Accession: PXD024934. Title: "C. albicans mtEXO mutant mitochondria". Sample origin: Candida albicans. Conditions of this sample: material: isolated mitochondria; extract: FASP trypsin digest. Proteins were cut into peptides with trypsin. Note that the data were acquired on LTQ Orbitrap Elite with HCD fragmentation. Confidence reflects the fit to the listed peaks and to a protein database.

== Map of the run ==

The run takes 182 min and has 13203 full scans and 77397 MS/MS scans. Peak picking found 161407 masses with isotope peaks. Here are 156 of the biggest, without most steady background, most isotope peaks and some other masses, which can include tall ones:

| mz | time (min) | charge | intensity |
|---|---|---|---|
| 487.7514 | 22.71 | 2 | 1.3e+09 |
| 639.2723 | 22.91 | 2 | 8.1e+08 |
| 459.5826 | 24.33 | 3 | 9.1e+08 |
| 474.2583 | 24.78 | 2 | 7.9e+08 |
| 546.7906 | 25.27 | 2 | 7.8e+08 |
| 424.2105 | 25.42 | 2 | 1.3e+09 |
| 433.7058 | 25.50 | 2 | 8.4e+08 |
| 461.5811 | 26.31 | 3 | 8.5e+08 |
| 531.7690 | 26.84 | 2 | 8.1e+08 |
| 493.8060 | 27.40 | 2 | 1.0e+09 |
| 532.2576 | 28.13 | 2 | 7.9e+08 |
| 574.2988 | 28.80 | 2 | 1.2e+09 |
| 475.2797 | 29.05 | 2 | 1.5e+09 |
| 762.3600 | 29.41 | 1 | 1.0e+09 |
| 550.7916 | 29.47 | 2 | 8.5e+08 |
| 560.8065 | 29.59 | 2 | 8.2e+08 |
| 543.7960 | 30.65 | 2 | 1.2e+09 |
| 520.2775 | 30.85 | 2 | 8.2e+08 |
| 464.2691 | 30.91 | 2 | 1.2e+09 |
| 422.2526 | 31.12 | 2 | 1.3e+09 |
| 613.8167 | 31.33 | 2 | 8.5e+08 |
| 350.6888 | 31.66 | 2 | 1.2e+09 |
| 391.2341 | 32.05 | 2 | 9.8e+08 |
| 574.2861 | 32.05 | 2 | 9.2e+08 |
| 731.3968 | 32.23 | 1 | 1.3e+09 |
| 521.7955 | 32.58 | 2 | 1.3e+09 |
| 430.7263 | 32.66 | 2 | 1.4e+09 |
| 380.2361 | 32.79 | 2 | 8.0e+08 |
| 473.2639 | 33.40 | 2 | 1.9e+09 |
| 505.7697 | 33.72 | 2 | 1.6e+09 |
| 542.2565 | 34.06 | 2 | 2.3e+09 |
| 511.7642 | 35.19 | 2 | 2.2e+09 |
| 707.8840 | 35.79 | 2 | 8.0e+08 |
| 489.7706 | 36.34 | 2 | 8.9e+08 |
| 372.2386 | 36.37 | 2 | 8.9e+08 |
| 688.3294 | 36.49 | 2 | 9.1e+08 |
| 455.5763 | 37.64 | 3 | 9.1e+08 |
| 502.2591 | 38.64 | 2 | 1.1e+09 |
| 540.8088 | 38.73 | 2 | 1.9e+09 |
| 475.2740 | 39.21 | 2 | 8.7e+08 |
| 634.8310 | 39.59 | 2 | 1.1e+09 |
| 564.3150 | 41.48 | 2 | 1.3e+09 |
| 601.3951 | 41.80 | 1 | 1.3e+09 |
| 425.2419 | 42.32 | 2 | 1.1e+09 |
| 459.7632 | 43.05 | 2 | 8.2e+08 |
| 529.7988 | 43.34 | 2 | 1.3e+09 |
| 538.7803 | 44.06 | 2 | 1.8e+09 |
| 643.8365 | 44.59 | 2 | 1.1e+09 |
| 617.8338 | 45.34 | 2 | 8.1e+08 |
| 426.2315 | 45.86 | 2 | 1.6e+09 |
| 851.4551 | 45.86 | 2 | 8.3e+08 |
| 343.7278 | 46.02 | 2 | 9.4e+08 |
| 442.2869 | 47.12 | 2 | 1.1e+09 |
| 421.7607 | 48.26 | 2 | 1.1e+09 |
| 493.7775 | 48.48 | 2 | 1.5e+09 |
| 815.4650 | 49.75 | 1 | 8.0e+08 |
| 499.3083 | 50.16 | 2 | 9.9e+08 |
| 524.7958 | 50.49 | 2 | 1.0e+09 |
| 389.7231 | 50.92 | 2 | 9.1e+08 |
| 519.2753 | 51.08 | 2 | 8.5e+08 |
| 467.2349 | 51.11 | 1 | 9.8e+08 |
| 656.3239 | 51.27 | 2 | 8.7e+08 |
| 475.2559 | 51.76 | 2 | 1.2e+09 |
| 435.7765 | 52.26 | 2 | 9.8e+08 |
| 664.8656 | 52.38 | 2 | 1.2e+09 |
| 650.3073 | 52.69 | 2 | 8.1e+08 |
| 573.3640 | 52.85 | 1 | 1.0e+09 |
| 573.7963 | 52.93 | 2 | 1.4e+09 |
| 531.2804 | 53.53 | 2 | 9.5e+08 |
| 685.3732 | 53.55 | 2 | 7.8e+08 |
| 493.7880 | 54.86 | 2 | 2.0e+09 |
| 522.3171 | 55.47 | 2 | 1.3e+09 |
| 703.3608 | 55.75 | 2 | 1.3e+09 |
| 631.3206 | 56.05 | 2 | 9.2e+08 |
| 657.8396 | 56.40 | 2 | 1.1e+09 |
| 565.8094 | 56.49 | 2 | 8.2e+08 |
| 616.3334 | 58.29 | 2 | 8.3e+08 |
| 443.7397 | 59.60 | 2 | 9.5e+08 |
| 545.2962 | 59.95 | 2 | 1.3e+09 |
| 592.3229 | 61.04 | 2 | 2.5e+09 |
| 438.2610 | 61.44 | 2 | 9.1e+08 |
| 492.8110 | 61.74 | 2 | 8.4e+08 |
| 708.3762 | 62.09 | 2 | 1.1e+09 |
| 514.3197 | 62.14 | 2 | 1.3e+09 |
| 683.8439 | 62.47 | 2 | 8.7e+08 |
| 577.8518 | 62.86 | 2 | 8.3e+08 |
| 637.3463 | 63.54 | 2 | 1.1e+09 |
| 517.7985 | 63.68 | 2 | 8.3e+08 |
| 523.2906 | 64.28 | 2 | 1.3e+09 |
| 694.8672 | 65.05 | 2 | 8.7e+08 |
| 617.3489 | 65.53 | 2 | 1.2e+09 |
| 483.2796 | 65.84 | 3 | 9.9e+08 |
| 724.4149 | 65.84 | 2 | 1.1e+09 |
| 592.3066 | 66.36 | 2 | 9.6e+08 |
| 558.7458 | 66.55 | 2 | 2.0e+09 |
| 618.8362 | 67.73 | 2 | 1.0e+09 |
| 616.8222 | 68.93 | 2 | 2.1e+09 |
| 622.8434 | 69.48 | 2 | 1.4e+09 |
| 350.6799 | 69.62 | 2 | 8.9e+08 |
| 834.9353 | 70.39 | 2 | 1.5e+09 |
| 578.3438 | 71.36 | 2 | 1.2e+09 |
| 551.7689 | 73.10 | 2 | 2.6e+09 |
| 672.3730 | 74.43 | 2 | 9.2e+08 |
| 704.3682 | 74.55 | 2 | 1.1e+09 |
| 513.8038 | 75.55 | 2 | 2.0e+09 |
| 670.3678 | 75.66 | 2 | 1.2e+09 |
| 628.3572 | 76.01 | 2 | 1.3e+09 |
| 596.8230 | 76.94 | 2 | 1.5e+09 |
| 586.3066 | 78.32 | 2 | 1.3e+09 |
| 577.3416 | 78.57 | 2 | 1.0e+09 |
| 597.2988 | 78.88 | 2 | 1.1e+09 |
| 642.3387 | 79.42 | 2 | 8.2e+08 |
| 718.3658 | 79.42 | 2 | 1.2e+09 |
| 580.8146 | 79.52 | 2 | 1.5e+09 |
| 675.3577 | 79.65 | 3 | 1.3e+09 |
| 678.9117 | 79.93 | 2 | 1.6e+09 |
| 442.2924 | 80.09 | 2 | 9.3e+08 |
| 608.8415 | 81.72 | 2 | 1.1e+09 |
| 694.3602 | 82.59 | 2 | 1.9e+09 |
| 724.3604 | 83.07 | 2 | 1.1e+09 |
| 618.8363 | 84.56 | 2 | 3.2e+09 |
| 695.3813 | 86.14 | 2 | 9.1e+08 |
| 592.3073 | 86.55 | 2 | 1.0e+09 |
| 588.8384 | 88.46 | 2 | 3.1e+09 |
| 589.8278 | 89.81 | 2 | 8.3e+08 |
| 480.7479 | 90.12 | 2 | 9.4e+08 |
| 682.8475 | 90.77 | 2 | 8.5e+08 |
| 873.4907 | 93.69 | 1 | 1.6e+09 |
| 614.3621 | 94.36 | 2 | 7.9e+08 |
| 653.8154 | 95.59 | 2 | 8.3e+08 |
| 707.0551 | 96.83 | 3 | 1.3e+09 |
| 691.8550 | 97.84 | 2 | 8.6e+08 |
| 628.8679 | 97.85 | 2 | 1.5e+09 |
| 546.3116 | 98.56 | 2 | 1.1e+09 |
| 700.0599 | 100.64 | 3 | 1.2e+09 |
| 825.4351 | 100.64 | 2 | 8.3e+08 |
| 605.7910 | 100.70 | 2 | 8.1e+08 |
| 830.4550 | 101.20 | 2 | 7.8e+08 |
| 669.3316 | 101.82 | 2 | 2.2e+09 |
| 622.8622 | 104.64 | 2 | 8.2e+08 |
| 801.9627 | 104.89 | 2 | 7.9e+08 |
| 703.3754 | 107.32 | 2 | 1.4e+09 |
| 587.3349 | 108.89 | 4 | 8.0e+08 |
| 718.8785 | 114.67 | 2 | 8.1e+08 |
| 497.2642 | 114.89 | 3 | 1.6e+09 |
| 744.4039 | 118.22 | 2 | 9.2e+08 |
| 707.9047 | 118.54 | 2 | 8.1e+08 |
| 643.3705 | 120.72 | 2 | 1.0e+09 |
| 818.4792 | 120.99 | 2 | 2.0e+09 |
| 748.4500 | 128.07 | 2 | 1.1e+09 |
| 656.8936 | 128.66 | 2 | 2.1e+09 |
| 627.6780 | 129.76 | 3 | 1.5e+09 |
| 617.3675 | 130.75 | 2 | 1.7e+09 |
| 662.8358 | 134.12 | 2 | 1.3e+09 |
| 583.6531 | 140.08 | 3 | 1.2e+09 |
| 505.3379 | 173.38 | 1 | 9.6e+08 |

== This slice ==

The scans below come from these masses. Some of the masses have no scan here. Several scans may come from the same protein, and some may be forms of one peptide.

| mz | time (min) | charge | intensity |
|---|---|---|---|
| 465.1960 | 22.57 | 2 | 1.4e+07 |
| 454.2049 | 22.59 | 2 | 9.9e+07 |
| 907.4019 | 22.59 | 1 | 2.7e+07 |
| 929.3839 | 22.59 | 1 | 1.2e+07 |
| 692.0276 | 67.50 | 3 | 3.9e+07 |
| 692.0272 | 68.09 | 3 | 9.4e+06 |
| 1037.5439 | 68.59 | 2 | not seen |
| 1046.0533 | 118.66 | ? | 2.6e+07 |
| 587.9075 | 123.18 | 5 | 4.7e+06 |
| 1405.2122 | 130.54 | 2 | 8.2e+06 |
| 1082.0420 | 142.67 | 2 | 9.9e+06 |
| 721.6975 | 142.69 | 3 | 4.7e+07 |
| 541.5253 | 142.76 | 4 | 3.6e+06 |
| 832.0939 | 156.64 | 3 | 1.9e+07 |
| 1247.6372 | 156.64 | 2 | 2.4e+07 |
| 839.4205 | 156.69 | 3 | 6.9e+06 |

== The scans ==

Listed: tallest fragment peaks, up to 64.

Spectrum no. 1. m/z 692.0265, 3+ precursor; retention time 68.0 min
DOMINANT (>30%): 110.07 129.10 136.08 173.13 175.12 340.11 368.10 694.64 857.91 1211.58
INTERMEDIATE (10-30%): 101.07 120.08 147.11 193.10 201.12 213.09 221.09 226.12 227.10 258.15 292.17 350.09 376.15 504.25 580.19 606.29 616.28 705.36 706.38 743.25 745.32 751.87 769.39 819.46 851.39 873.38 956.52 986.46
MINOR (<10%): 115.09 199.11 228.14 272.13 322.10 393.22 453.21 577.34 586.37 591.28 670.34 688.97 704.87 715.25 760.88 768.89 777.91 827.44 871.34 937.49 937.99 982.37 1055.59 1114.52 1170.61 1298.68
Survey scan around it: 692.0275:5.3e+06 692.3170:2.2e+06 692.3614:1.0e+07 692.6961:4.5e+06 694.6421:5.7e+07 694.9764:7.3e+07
Peaks accounted for:
175.12: y1 +R
577.34: y5
706.38: y6 +E
819.46: y7 +L
956.52: y8 +H
1055.59: y9 +V
1170.61: y10 +D
1298.68: y11 +Q
777.91: y13^2 +QQ
827.44: y14^2 +V
201.12: b2 +SI
258.15: b3 +G
704.87: y12-H2O^2
705.36: y12-NH3^2
768.89: y13-H2O^2
769.39: y13-NH3^2
173.13: a2
101.07: immonium Q
110.07: immonium H
136.08: immonium Y
Best match: SIGYVQQQDVHLETTTVR
Reliability: 99%

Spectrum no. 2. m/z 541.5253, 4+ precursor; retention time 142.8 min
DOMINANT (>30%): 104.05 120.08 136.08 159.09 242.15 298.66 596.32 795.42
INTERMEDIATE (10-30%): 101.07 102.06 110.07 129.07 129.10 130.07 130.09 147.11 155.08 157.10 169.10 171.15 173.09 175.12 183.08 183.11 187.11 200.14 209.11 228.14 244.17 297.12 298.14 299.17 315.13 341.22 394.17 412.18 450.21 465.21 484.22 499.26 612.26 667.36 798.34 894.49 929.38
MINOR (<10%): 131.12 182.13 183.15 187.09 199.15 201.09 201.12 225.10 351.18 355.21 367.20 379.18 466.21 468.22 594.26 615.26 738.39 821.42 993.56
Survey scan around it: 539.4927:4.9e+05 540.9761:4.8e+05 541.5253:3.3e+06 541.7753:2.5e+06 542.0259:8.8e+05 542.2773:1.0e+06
Peaks accounted for:
147.11: y1 +K
355.21: y3 +HA
499.26: y5 +GS
596.32: y6 +P
298.66: y6^2
667.36: y7 +A
738.39: y8 +A
795.42: y9 +G
894.49: y10 +V
993.56: y11 +V
201.09: b2 +EA
315.13: b3 +N
412.18: b4 +P
612.26: b6 +AE
798.34: b7 +W
929.38: b8 +M
129.10: y1-H2O
130.09: y1-NH3
200.14: y2-H2O
201.12: y2-NH3
183.08: b2-H2O
297.12: b3-H2O
394.17: b4-H2O
465.21: b5-H2O
594.26: b6-H2O
102.06: a1
173.09: a2
129.07: int. GA
155.08: int. PG
157.10: int. VG
169.10: int. PA
171.15: int. VV-CO
199.15: int. VV
209.11: int. HA
225.10: int. SH
228.14: int. QV
242.15: int. LQ
298.14: int. PAE
341.22: int. LQV
379.18: int. PGSH
450.21: int. PGSHA
484.22: int. PAEW
615.26: int. PAEWM
101.07: immonium Q
104.05: immonium M
110.07: immonium H
159.09: immonium W
Best match: EANPAEWMLQVVGAAPGSHAK
Reliability: 99%

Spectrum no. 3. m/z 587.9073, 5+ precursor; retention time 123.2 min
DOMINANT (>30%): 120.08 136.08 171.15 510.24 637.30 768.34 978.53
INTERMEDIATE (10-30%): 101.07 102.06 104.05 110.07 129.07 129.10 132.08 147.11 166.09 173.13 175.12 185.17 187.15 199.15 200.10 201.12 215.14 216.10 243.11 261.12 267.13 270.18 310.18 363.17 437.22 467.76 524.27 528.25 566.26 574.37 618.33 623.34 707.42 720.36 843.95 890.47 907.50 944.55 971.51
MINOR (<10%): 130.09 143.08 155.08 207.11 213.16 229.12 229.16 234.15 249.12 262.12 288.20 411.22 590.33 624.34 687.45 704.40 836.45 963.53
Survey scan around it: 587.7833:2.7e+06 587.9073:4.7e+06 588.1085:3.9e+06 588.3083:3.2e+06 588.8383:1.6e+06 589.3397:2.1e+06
Peaks accounted for:
175.12: y1 +R
437.22: y3 +FD
566.26: y4 +E
637.30: y5 +A
768.34: y6 +M
411.22: b8^2
467.76: b9^2 +I
843.95: b15^2
971.51: b18^2 +PSA
524.27: y9-H2O^2
101.07: immonium Q
102.06: immonium E
104.05: immonium M
110.07: immonium H
120.08: immonium F
Best match: KLADHGQAILC[Carbamidomethyl]TIHQPSALIMAEFDR
Reliability: 90%
Probable co-eluting peptide: VVAAEGVGSLFK/2 at m/z 588.84, with y1 147.11, b2 199.15, b3 270.18, y7 707.42, y8 836.45, y9 907.50, y10 978.53

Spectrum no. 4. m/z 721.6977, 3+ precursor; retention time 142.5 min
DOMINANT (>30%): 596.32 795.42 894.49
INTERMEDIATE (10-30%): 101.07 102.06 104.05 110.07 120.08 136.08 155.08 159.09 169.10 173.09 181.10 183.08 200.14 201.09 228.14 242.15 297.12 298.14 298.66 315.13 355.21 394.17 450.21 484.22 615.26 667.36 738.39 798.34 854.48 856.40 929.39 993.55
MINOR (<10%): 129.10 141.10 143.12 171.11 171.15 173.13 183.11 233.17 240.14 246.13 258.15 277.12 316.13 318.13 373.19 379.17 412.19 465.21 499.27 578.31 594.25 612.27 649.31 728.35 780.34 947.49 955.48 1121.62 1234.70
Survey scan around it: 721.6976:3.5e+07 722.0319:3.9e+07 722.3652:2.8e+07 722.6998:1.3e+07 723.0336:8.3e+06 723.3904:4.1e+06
Same neutral mass as scan 2, in a different charge state and at about the same time. Recurring here: scan 2's y5, y6, y6^2, y7, y8, y9, y10 and y11.
Peaks accounted for:
355.21: y3 +HAK
499.27: y5 +GS
596.32: y6 +P
298.66: y6^2
667.36: y7 +A
738.39: y8 +A
795.42: y9 +G
894.49: y10 +V
993.55: y11 +V
1121.62: y12 +Q
1234.70: y13 +L
201.09: b2 +EA
315.13: b3 +N
412.19: b4 +P
612.27: b6 +AE
798.34: b7 +W
929.39: b8 +M
129.10: y1-H2O
200.14: y2-H2O
578.31: y6-H2O
183.08: b2-H2O
297.12: b3-H2O
394.17: b4-H2O
465.21: b5-H2O
594.25: b6-H2O
780.34: b7-H2O
102.06: a1
173.09: a2
141.10: int. PA-CO
155.08: int. PG
169.10: int. PA
228.14: int. QV
240.14: int. AAP
242.15: int. LQ
298.14: int. PAE
316.13: int. EW
318.13: int. WM
373.19: int. MLQ
379.17: int. PGSH
450.21: int. PGSHA
484.22: int. PAEW
615.26: int. PAEWM
728.35: int. PAEWML
101.07: immonium Q
104.05: immonium M
110.07: immonium H
159.09: immonium W
Best match: EANPAEWMLQVVGAAPGSHAK
Reliability: 99%

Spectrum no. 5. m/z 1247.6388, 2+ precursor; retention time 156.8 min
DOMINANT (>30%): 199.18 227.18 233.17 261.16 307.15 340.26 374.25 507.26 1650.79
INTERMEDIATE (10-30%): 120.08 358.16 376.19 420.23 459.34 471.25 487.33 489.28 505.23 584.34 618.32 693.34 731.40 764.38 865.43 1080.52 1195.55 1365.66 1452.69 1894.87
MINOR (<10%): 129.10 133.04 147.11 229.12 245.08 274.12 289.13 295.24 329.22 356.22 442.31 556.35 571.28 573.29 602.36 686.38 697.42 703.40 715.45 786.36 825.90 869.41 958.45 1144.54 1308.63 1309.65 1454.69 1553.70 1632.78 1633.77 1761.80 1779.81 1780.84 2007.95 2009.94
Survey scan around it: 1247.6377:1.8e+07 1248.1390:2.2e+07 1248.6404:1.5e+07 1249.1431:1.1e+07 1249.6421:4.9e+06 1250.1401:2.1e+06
Peaks accounted for:
147.11: y1 +K
307.15: y2 +C[Carbamidomethyl]
420.23: y3 +I
507.26: y4 +S
693.34: y5 +W
764.38: y6 +A
865.43: y7 +T
1080.52: y9 +SQ
1195.55: y10 +D
1308.63: y11 +L
1365.66: y12 +G
1452.69: y13 +S
1650.79: y15 +PT
825.90: y15^2
1894.87: y17 +DE
2007.95: y18 +L
227.18: b2 +LL
340.26: b3 +L
487.33: b4 +F
715.45: b6 +LD
129.10: y1-H2O
289.13: y2-H2O
1632.78: y15-H2O
1633.77: y15-NH3
199.18: a2
459.34: a4
229.12: int. LD
233.17: int. LF-CO
245.08: int. DE
261.16: int. LF
274.12: int. WS
358.16: int. LDE
374.25: int. LLF
376.19: int. FLD
489.28: int. LFLD
505.23: int. FLDE
571.28: int. PTSGLD
120.08: immonium F
133.04: immonium C(cam)
Best match: LLLFLDEPTSGLDSQTAWSIC[Carbamidomethyl]K
Reliability: 99%

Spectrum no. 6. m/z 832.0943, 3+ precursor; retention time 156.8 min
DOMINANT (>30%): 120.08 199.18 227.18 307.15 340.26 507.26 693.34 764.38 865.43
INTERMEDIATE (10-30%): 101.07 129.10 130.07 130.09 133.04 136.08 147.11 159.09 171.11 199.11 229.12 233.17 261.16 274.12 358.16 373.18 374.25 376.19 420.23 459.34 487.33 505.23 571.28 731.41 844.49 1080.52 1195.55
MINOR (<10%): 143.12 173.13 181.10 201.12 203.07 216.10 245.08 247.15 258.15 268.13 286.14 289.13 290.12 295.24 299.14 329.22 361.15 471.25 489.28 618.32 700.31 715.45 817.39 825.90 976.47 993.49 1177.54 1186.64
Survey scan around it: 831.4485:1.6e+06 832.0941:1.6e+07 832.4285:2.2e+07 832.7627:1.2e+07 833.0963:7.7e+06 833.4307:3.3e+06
The same neutral mass as scan 5, at another charge and at about the same time. Shared peaks include scan 5's y3, y4, y5, y6, y7, y9, y10 and y15^2.
Peaks accounted for:
147.11: y1 +K
307.15: y2 +C[Carbamidomethyl]
420.23: y3 +I
507.26: y4 +S
693.34: y5 +W
764.38: y6 +A
865.43: y7 +T
993.49: y8 +Q
1080.52: y9 +S
1195.55: y10 +D
825.90: y15^2
227.18: b2 +LL
340.26: b3 +L
487.33: b4 +F
715.45: b6 +LD
844.49: b7 +E
1186.64: b11
129.10: y1-H2O
130.09: y1-NH3
289.13: y2-H2O
290.12: y2-NH3
976.47: y8-NH3
1177.54: y10-H2O
817.39: y15-NH3^2
199.18: a2
459.34: a4
143.12: int. GL-CO
171.11: int. GL
173.13: int. SI-CO
181.10: int. PT-H2O
199.11: int. PT
201.12: int. SI
203.07: int. DS
216.10: int. SQ
229.12: int. LD
233.17: int. LF-CO
245.08: int. DE
258.15: int. SGL
261.16: int. LF
268.13: int. PTS-H2O
274.12: int. WS
286.14: int. PTS
358.16: int. LDE
361.15: int. SIC[Carbamidomethyl]
373.18: int. SGLD
374.25: int. LLF
376.19: int. FLD
489.28: int. LFLD
505.23: int. FLDE
571.28: int. PTSGLD
101.07: immonium Q
120.08: immonium F
133.04: immonium C(cam)
159.09: immonium W
Best match: LLLFLDEPTSGLDSQTAWSIC[Carbamidomethyl]K
Reliability: 99%

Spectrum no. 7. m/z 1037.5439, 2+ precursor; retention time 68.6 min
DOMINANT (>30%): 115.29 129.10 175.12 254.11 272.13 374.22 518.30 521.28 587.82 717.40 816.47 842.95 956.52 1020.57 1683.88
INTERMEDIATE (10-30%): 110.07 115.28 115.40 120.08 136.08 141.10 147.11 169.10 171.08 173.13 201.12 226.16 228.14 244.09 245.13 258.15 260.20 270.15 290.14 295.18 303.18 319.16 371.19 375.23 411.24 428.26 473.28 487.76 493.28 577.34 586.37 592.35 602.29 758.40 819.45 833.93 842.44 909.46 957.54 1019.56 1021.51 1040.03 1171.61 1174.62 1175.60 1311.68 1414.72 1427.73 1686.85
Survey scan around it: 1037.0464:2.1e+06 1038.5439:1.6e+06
Same neutral mass as scan 1, in a different charge state. Recurring here: that scan's b2, b3, y1, y5 and y8.
Peaks accounted for:
175.12: y1 +R
577.34: y5
956.52: y8 +HLE
201.12: b2 +SI
258.15: b3 +G
173.13: a2
110.07: immonium H
136.08: immonium Y
Best match: SIGYVQQQDVHLETTTVR
Reliability: 90%

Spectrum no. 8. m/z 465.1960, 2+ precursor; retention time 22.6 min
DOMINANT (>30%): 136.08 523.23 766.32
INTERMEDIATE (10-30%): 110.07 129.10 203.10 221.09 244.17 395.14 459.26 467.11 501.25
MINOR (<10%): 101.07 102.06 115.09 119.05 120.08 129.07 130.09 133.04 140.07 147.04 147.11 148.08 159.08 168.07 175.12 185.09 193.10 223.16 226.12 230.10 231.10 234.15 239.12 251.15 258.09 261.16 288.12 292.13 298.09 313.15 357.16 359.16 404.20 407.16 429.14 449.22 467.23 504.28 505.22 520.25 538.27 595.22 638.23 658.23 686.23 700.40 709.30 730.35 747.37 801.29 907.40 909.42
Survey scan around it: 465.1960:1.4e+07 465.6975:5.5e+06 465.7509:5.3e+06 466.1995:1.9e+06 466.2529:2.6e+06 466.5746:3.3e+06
Peaks accounted for:
147.11: y1 +K
244.17: y2 +P
404.20: y3 +C[Carbamidomethyl]
501.25: y4 +P
709.30: y6 +AD[Cation:Na]
766.32: y7 +G
221.09: b2 +YG
292.13: b3 +A
429.14: b4 +D[Cation:Na]
686.23: b6 +PC[Carbamidomethyl]
129.10: y1-H2O
130.09: y1-NH3
193.10: a2
658.23: a6
101.07: int. GA-CO
129.07: int. GA
230.10: int. PC[Carbamidomethyl]-CO
258.09: int. PC[Carbamidomethyl]
133.04: immonium C(cam)
136.08: immonium Y
Best match: YGADPC[Carbamidomethyl]PK + a sodium ion in place of a proton (+21.982 Da) (site open)
Reliability: 90%

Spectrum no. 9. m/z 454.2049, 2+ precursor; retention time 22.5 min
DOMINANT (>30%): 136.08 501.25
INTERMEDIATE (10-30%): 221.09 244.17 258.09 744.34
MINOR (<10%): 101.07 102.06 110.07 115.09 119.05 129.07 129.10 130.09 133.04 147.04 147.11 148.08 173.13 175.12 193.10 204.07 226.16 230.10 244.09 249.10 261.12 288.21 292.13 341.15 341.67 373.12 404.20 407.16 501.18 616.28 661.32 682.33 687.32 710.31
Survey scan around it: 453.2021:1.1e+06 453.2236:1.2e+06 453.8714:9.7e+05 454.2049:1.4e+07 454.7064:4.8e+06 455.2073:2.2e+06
Relative to scan 8, the neutral mass is about 21.98 Da lighter. The peaks in common include that scan's b2, b3, y1, y2, y3 and y4. Shifted by that mass: that scan's b4 to 407.16, y6 to 687.32, y7 to 744.34.
Peaks accounted for:
147.11: y1 +K
244.17: y2 +P
404.20: y3 +C[Carbamidomethyl]
501.25: y4 +P
616.28: y5 +D
687.32: y6 +A
744.34: y7 +G
221.09: b2 +YG
292.13: b3 +A
407.16: b4 +D
129.10: y1-H2O
130.09: y1-NH3
226.16: y2-H2O
193.10: a2
101.07: int. GA-CO
129.07: int. GA
230.10: int. PC[Carbamidomethyl]-CO
244.09: int. GAD
258.09: int. PC[Carbamidomethyl]
341.15: int. GADP
373.12: int. DPC[Carbamidomethyl]
133.04: immonium C(cam)
136.08: immonium Y
Best match: YGADPC[Carbamidomethyl]PK
Reliability: 99%

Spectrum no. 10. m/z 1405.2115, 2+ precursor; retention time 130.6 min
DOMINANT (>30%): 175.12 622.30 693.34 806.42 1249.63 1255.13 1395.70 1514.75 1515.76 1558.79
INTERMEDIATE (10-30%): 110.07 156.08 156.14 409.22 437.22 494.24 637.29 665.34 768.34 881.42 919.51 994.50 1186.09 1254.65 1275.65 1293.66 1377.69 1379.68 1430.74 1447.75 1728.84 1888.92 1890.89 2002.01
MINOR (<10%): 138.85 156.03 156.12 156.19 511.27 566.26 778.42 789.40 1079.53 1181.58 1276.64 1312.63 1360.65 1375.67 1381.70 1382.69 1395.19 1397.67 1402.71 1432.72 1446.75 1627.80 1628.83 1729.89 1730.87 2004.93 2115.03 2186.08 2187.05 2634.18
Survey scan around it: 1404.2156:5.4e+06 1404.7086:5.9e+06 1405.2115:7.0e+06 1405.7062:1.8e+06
Peaks accounted for:
175.12: y1 +R
566.26: y4 +EFD
637.29: y5 +A
768.34: y6 +M
881.42: y7 +I
994.50: y8 +L
1249.63: y11 +PSA
1377.69: y12 +Q
1514.75: y13 +H
1888.92: y16 +C[Carbamidomethyl]TI
2002.01: y17 +L
1254.65: y22^2
437.22: b4
494.24: b5 +G
622.30: b6 +Q
693.34: b7 +A
806.42: b8 +I
919.51: b9 +L
1079.53: b10 +C[Carbamidomethyl]
1293.66: b12 +TI
1430.74: b13 +H
1558.79: b14 +Q
1186.09: b22^2
1360.65: y12-NH3
789.40: b8-NH3
1275.65: b12-H2O
1276.64: b12-NH3
409.22: a4
665.34: a7
778.42: a8
1395.19: parent-H2O^2
1395.70: parent-NH3^2
110.07: immonium H
1515.76: y13 M+1
Best match: LADHGQAILC[Carbamidomethyl]TIHQPSALIMAEFDR via the M+2 peak
Reliability: 99%

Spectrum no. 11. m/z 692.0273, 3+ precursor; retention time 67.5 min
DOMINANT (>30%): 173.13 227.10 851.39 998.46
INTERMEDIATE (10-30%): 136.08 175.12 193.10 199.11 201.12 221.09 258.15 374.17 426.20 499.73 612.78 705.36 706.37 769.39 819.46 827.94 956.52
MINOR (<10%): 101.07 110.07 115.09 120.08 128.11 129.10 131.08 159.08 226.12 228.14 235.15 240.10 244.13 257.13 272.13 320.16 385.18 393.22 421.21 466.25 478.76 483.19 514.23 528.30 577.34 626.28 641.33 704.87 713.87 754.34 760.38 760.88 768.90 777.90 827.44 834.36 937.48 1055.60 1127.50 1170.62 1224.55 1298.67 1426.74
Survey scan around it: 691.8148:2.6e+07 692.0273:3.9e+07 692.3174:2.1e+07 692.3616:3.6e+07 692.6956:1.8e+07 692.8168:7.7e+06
The same precursor as scan 1. The peaks in common include that scan's y6, y7, y8, y9, y10, y11, y13^2 and y14^2.
Peaks accounted for:
175.12: y1 +R
577.34: y5
706.37: y6 +E
819.46: y7 +L
956.52: y8 +H
478.76: y8^2
1055.60: y9 +V
528.30: y9^2
1170.62: y10 +D
1298.67: y11 +Q
1426.74: y12 +Q
713.87: y12^2
777.90: y13^2 +Q
827.44: y14^2 +V
937.48: y16^2 +GY
201.12: b2 +SI
258.15: b3 +G
421.21: b4 +Y
641.33: y11-NH3^2
704.87: y12-H2O^2
705.36: y12-NH3^2
768.90: y13-H2O^2
769.39: y13-NH3^2
173.13: a2
393.22: a4
193.10: int. GY-CO
221.09: int. GY
228.14: int. VQ
257.13: int. QQ
320.16: int. GYV
101.07: immonium Q
110.07: immonium H
136.08: immonium Y
827.94: y14^2 M+1
Best match: SIGYVQQQDVHLETTTVR
Reliability: 99%
Probable co-eluting peptide: GTPEFPQC[Carbamidomethyl]GFSR/2 at m/z 691.82, with b2 159.08, b4 385.18, y4 466.25, y5 626.28, y6 754.34, y7 851.39, y8 998.46, y9 1127.50, y10 1224.55

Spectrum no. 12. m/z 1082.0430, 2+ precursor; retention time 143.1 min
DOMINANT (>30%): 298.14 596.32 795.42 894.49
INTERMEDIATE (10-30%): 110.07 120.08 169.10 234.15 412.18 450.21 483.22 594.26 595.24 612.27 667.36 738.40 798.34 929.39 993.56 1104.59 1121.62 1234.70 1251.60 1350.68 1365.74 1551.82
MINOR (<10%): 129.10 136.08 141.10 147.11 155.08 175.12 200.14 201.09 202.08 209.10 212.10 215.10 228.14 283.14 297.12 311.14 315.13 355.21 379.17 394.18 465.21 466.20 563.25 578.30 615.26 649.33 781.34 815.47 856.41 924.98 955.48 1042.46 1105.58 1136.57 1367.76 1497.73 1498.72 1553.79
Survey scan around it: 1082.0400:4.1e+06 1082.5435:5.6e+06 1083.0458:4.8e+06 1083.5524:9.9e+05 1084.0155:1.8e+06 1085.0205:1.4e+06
Same neutral mass as scan 4, at another charge. The peaks in common include scan 4's y6, y7, y8, y9, y10, y11, y12 and y13.
Peaks accounted for:
147.11: y1 +K
355.21: y3 +HA
596.32: y6 +PGS
667.36: y7 +A
738.40: y8 +A
795.42: y9 +G
894.49: y10 +V
993.56: y11 +V
1121.62: y12 +Q
1234.70: y13 +L
1365.74: y14 +M
1551.82: y15 +W
924.98: y18^2 +PAE
201.09: b2 +EA
315.13: b3 +N
412.18: b4 +P
483.22: b5 +A
612.27: b6 +E
798.34: b7 +W
929.39: b8 +M
1042.46: b9 +L
129.10: y1-H2O
200.14: y2-H2O
578.30: y6-H2O
1104.59: y12-NH3
297.12: b3-H2O
394.18: b4-H2O
465.21: b5-H2O
466.20: b5-NH3
594.26: b6-H2O
595.24: b6-NH3
141.10: int. PA-CO
155.08: int. PG
169.10: int. PA
209.10: int. HA
212.10: int. NP
228.14: int. QV
283.14: int. ANP
298.14: int. PAE
379.17: int. PGSH
450.21: int. PGSHA
615.26: int. PAEWM
110.07: immonium H
Best match: EANPAEWMLQVVGAAPGSHAK
Reliability: 99%

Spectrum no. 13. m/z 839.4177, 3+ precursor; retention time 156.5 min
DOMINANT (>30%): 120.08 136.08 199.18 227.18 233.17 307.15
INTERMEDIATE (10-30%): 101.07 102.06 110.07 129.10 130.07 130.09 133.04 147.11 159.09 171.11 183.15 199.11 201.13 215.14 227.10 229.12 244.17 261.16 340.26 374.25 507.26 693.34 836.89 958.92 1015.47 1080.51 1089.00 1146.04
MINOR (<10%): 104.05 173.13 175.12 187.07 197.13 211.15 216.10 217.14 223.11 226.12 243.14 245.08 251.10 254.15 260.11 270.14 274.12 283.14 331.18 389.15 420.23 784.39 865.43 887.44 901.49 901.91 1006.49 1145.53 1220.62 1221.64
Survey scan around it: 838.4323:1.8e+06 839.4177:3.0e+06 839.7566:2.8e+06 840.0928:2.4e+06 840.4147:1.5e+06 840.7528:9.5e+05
Compared with scan 5, the neutral mass is about 21.97 Da heavier. Shared peaks include that scan's b3, y1, y2, y3, y4, y5, y7 and y9. Shifted by that mass, divided by the ion's charge: that scan's y15^2 to 836.89.
Peaks accounted for:
147.11: y1 +K
307.15: y2 +C[Carbamidomethyl]
420.23: y3 +I
507.26: y4 +S
693.34: y5 +W
865.43: y7 +TA
1080.51: y9 +SQ
836.89: y15^2
958.92: y17^2 +DE
1015.47: y18^2 +L
1089.00: y19^2 +F
1145.53: y20^2 +L
227.18: b2 +LL
340.26: b3 +L
129.10: y1-H2O
130.09: y1-NH3
199.18: a2
171.11: int. GL
173.13: int. SI-CO
199.11: int. PT
201.13: int. SI
216.10: int. SQ
227.10: int. EP
229.12: int. LD
233.17: int. LF-CO
245.08: int. DE
261.16: int. LF
274.12: int. WS
101.07: immonium Q
102.06: immonium E
120.08: immonium F
133.04: immonium C(cam)
159.09: immonium W
1146.04: y20^2 M+1
Best match: LLLFLDEPTSGLDSQTAWSIC[Carbamidomethyl]K plus a sodium ion in place of a proton (+21.982 Da), site not determined
Reliability: 90%

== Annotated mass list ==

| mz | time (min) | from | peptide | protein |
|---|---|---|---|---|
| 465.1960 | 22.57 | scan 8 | YGADPC[Carbamidomethyl]PK plus a sodium ion in place of a proton (+21.982 Da), site not determined | CDR1 (or a close relative) |
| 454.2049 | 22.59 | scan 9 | YGADPC[Carbamidomethyl]PK | CDR1 (or a close relative) |
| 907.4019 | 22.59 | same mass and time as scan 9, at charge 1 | YGADPC[Carbamidomethyl]PK | CDR1 (or a close relative) |
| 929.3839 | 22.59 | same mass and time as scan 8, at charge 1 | YGADPC[Carbamidomethyl]PK with a sodium ion in place of a proton (+21.982 Da); the site is not settled | CDR1 (or a close relative) |
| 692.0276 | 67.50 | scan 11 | SIGYVQQQDVHLETTTVR | CDR1 (or a close relative) |
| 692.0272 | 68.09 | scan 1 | SIGYVQQQDVHLETTTVR | CDR1 (or a close relative) |
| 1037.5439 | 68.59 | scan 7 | SIGYVQQQDVHLETTTVR | CDR1 (or a close relative) |
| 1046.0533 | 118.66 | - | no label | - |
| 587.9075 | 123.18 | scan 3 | KLADHGQAILC[Carbamidomethyl]TIHQPSALIMAEFDR | CDR1 |
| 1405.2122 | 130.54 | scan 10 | LADHGQAILC[Carbamidomethyl]TIHQPSALIMAEFDR via the M+2 peak | CDR1 |
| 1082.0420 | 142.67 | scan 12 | EANPAEWMLQVVGAAPGSHAK | CDR1 (or a close relative) |
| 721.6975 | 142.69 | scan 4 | EANPAEWMLQVVGAAPGSHAK | CDR1 (or a close relative) |
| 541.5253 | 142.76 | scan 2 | EANPAEWMLQVVGAAPGSHAK | CDR1 (or a close relative) |
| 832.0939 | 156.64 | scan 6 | LLLFLDEPTSGLDSQTAWSIC[Carbamidomethyl]K | CDR1 (or a close relative) |
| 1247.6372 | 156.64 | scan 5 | LLLFLDEPTSGLDSQTAWSIC[Carbamidomethyl]K | CDR1 (or a close relative) |
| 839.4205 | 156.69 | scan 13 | LLLFLDEPTSGLDSQTAWSIC[Carbamidomethyl]K plus a sodium ion in place of a proton (+21.982 Da), site not determined | CDR1 (or a close relative) |

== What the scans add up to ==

- Scans 1, 2, 3, 4, 5, 6, 7, 8, 9, 10, 11, 12 and 13: 6 peptides of Pleiotropic ABC efflux transporter of multiple drugs CDR1 (CDR1, Q5ANA3). These scans cover residues 936-953, 1021-1042, 1046-1071 and 1101-1129 of its 1501 residues. 4 of the peptides could also come from a close relative.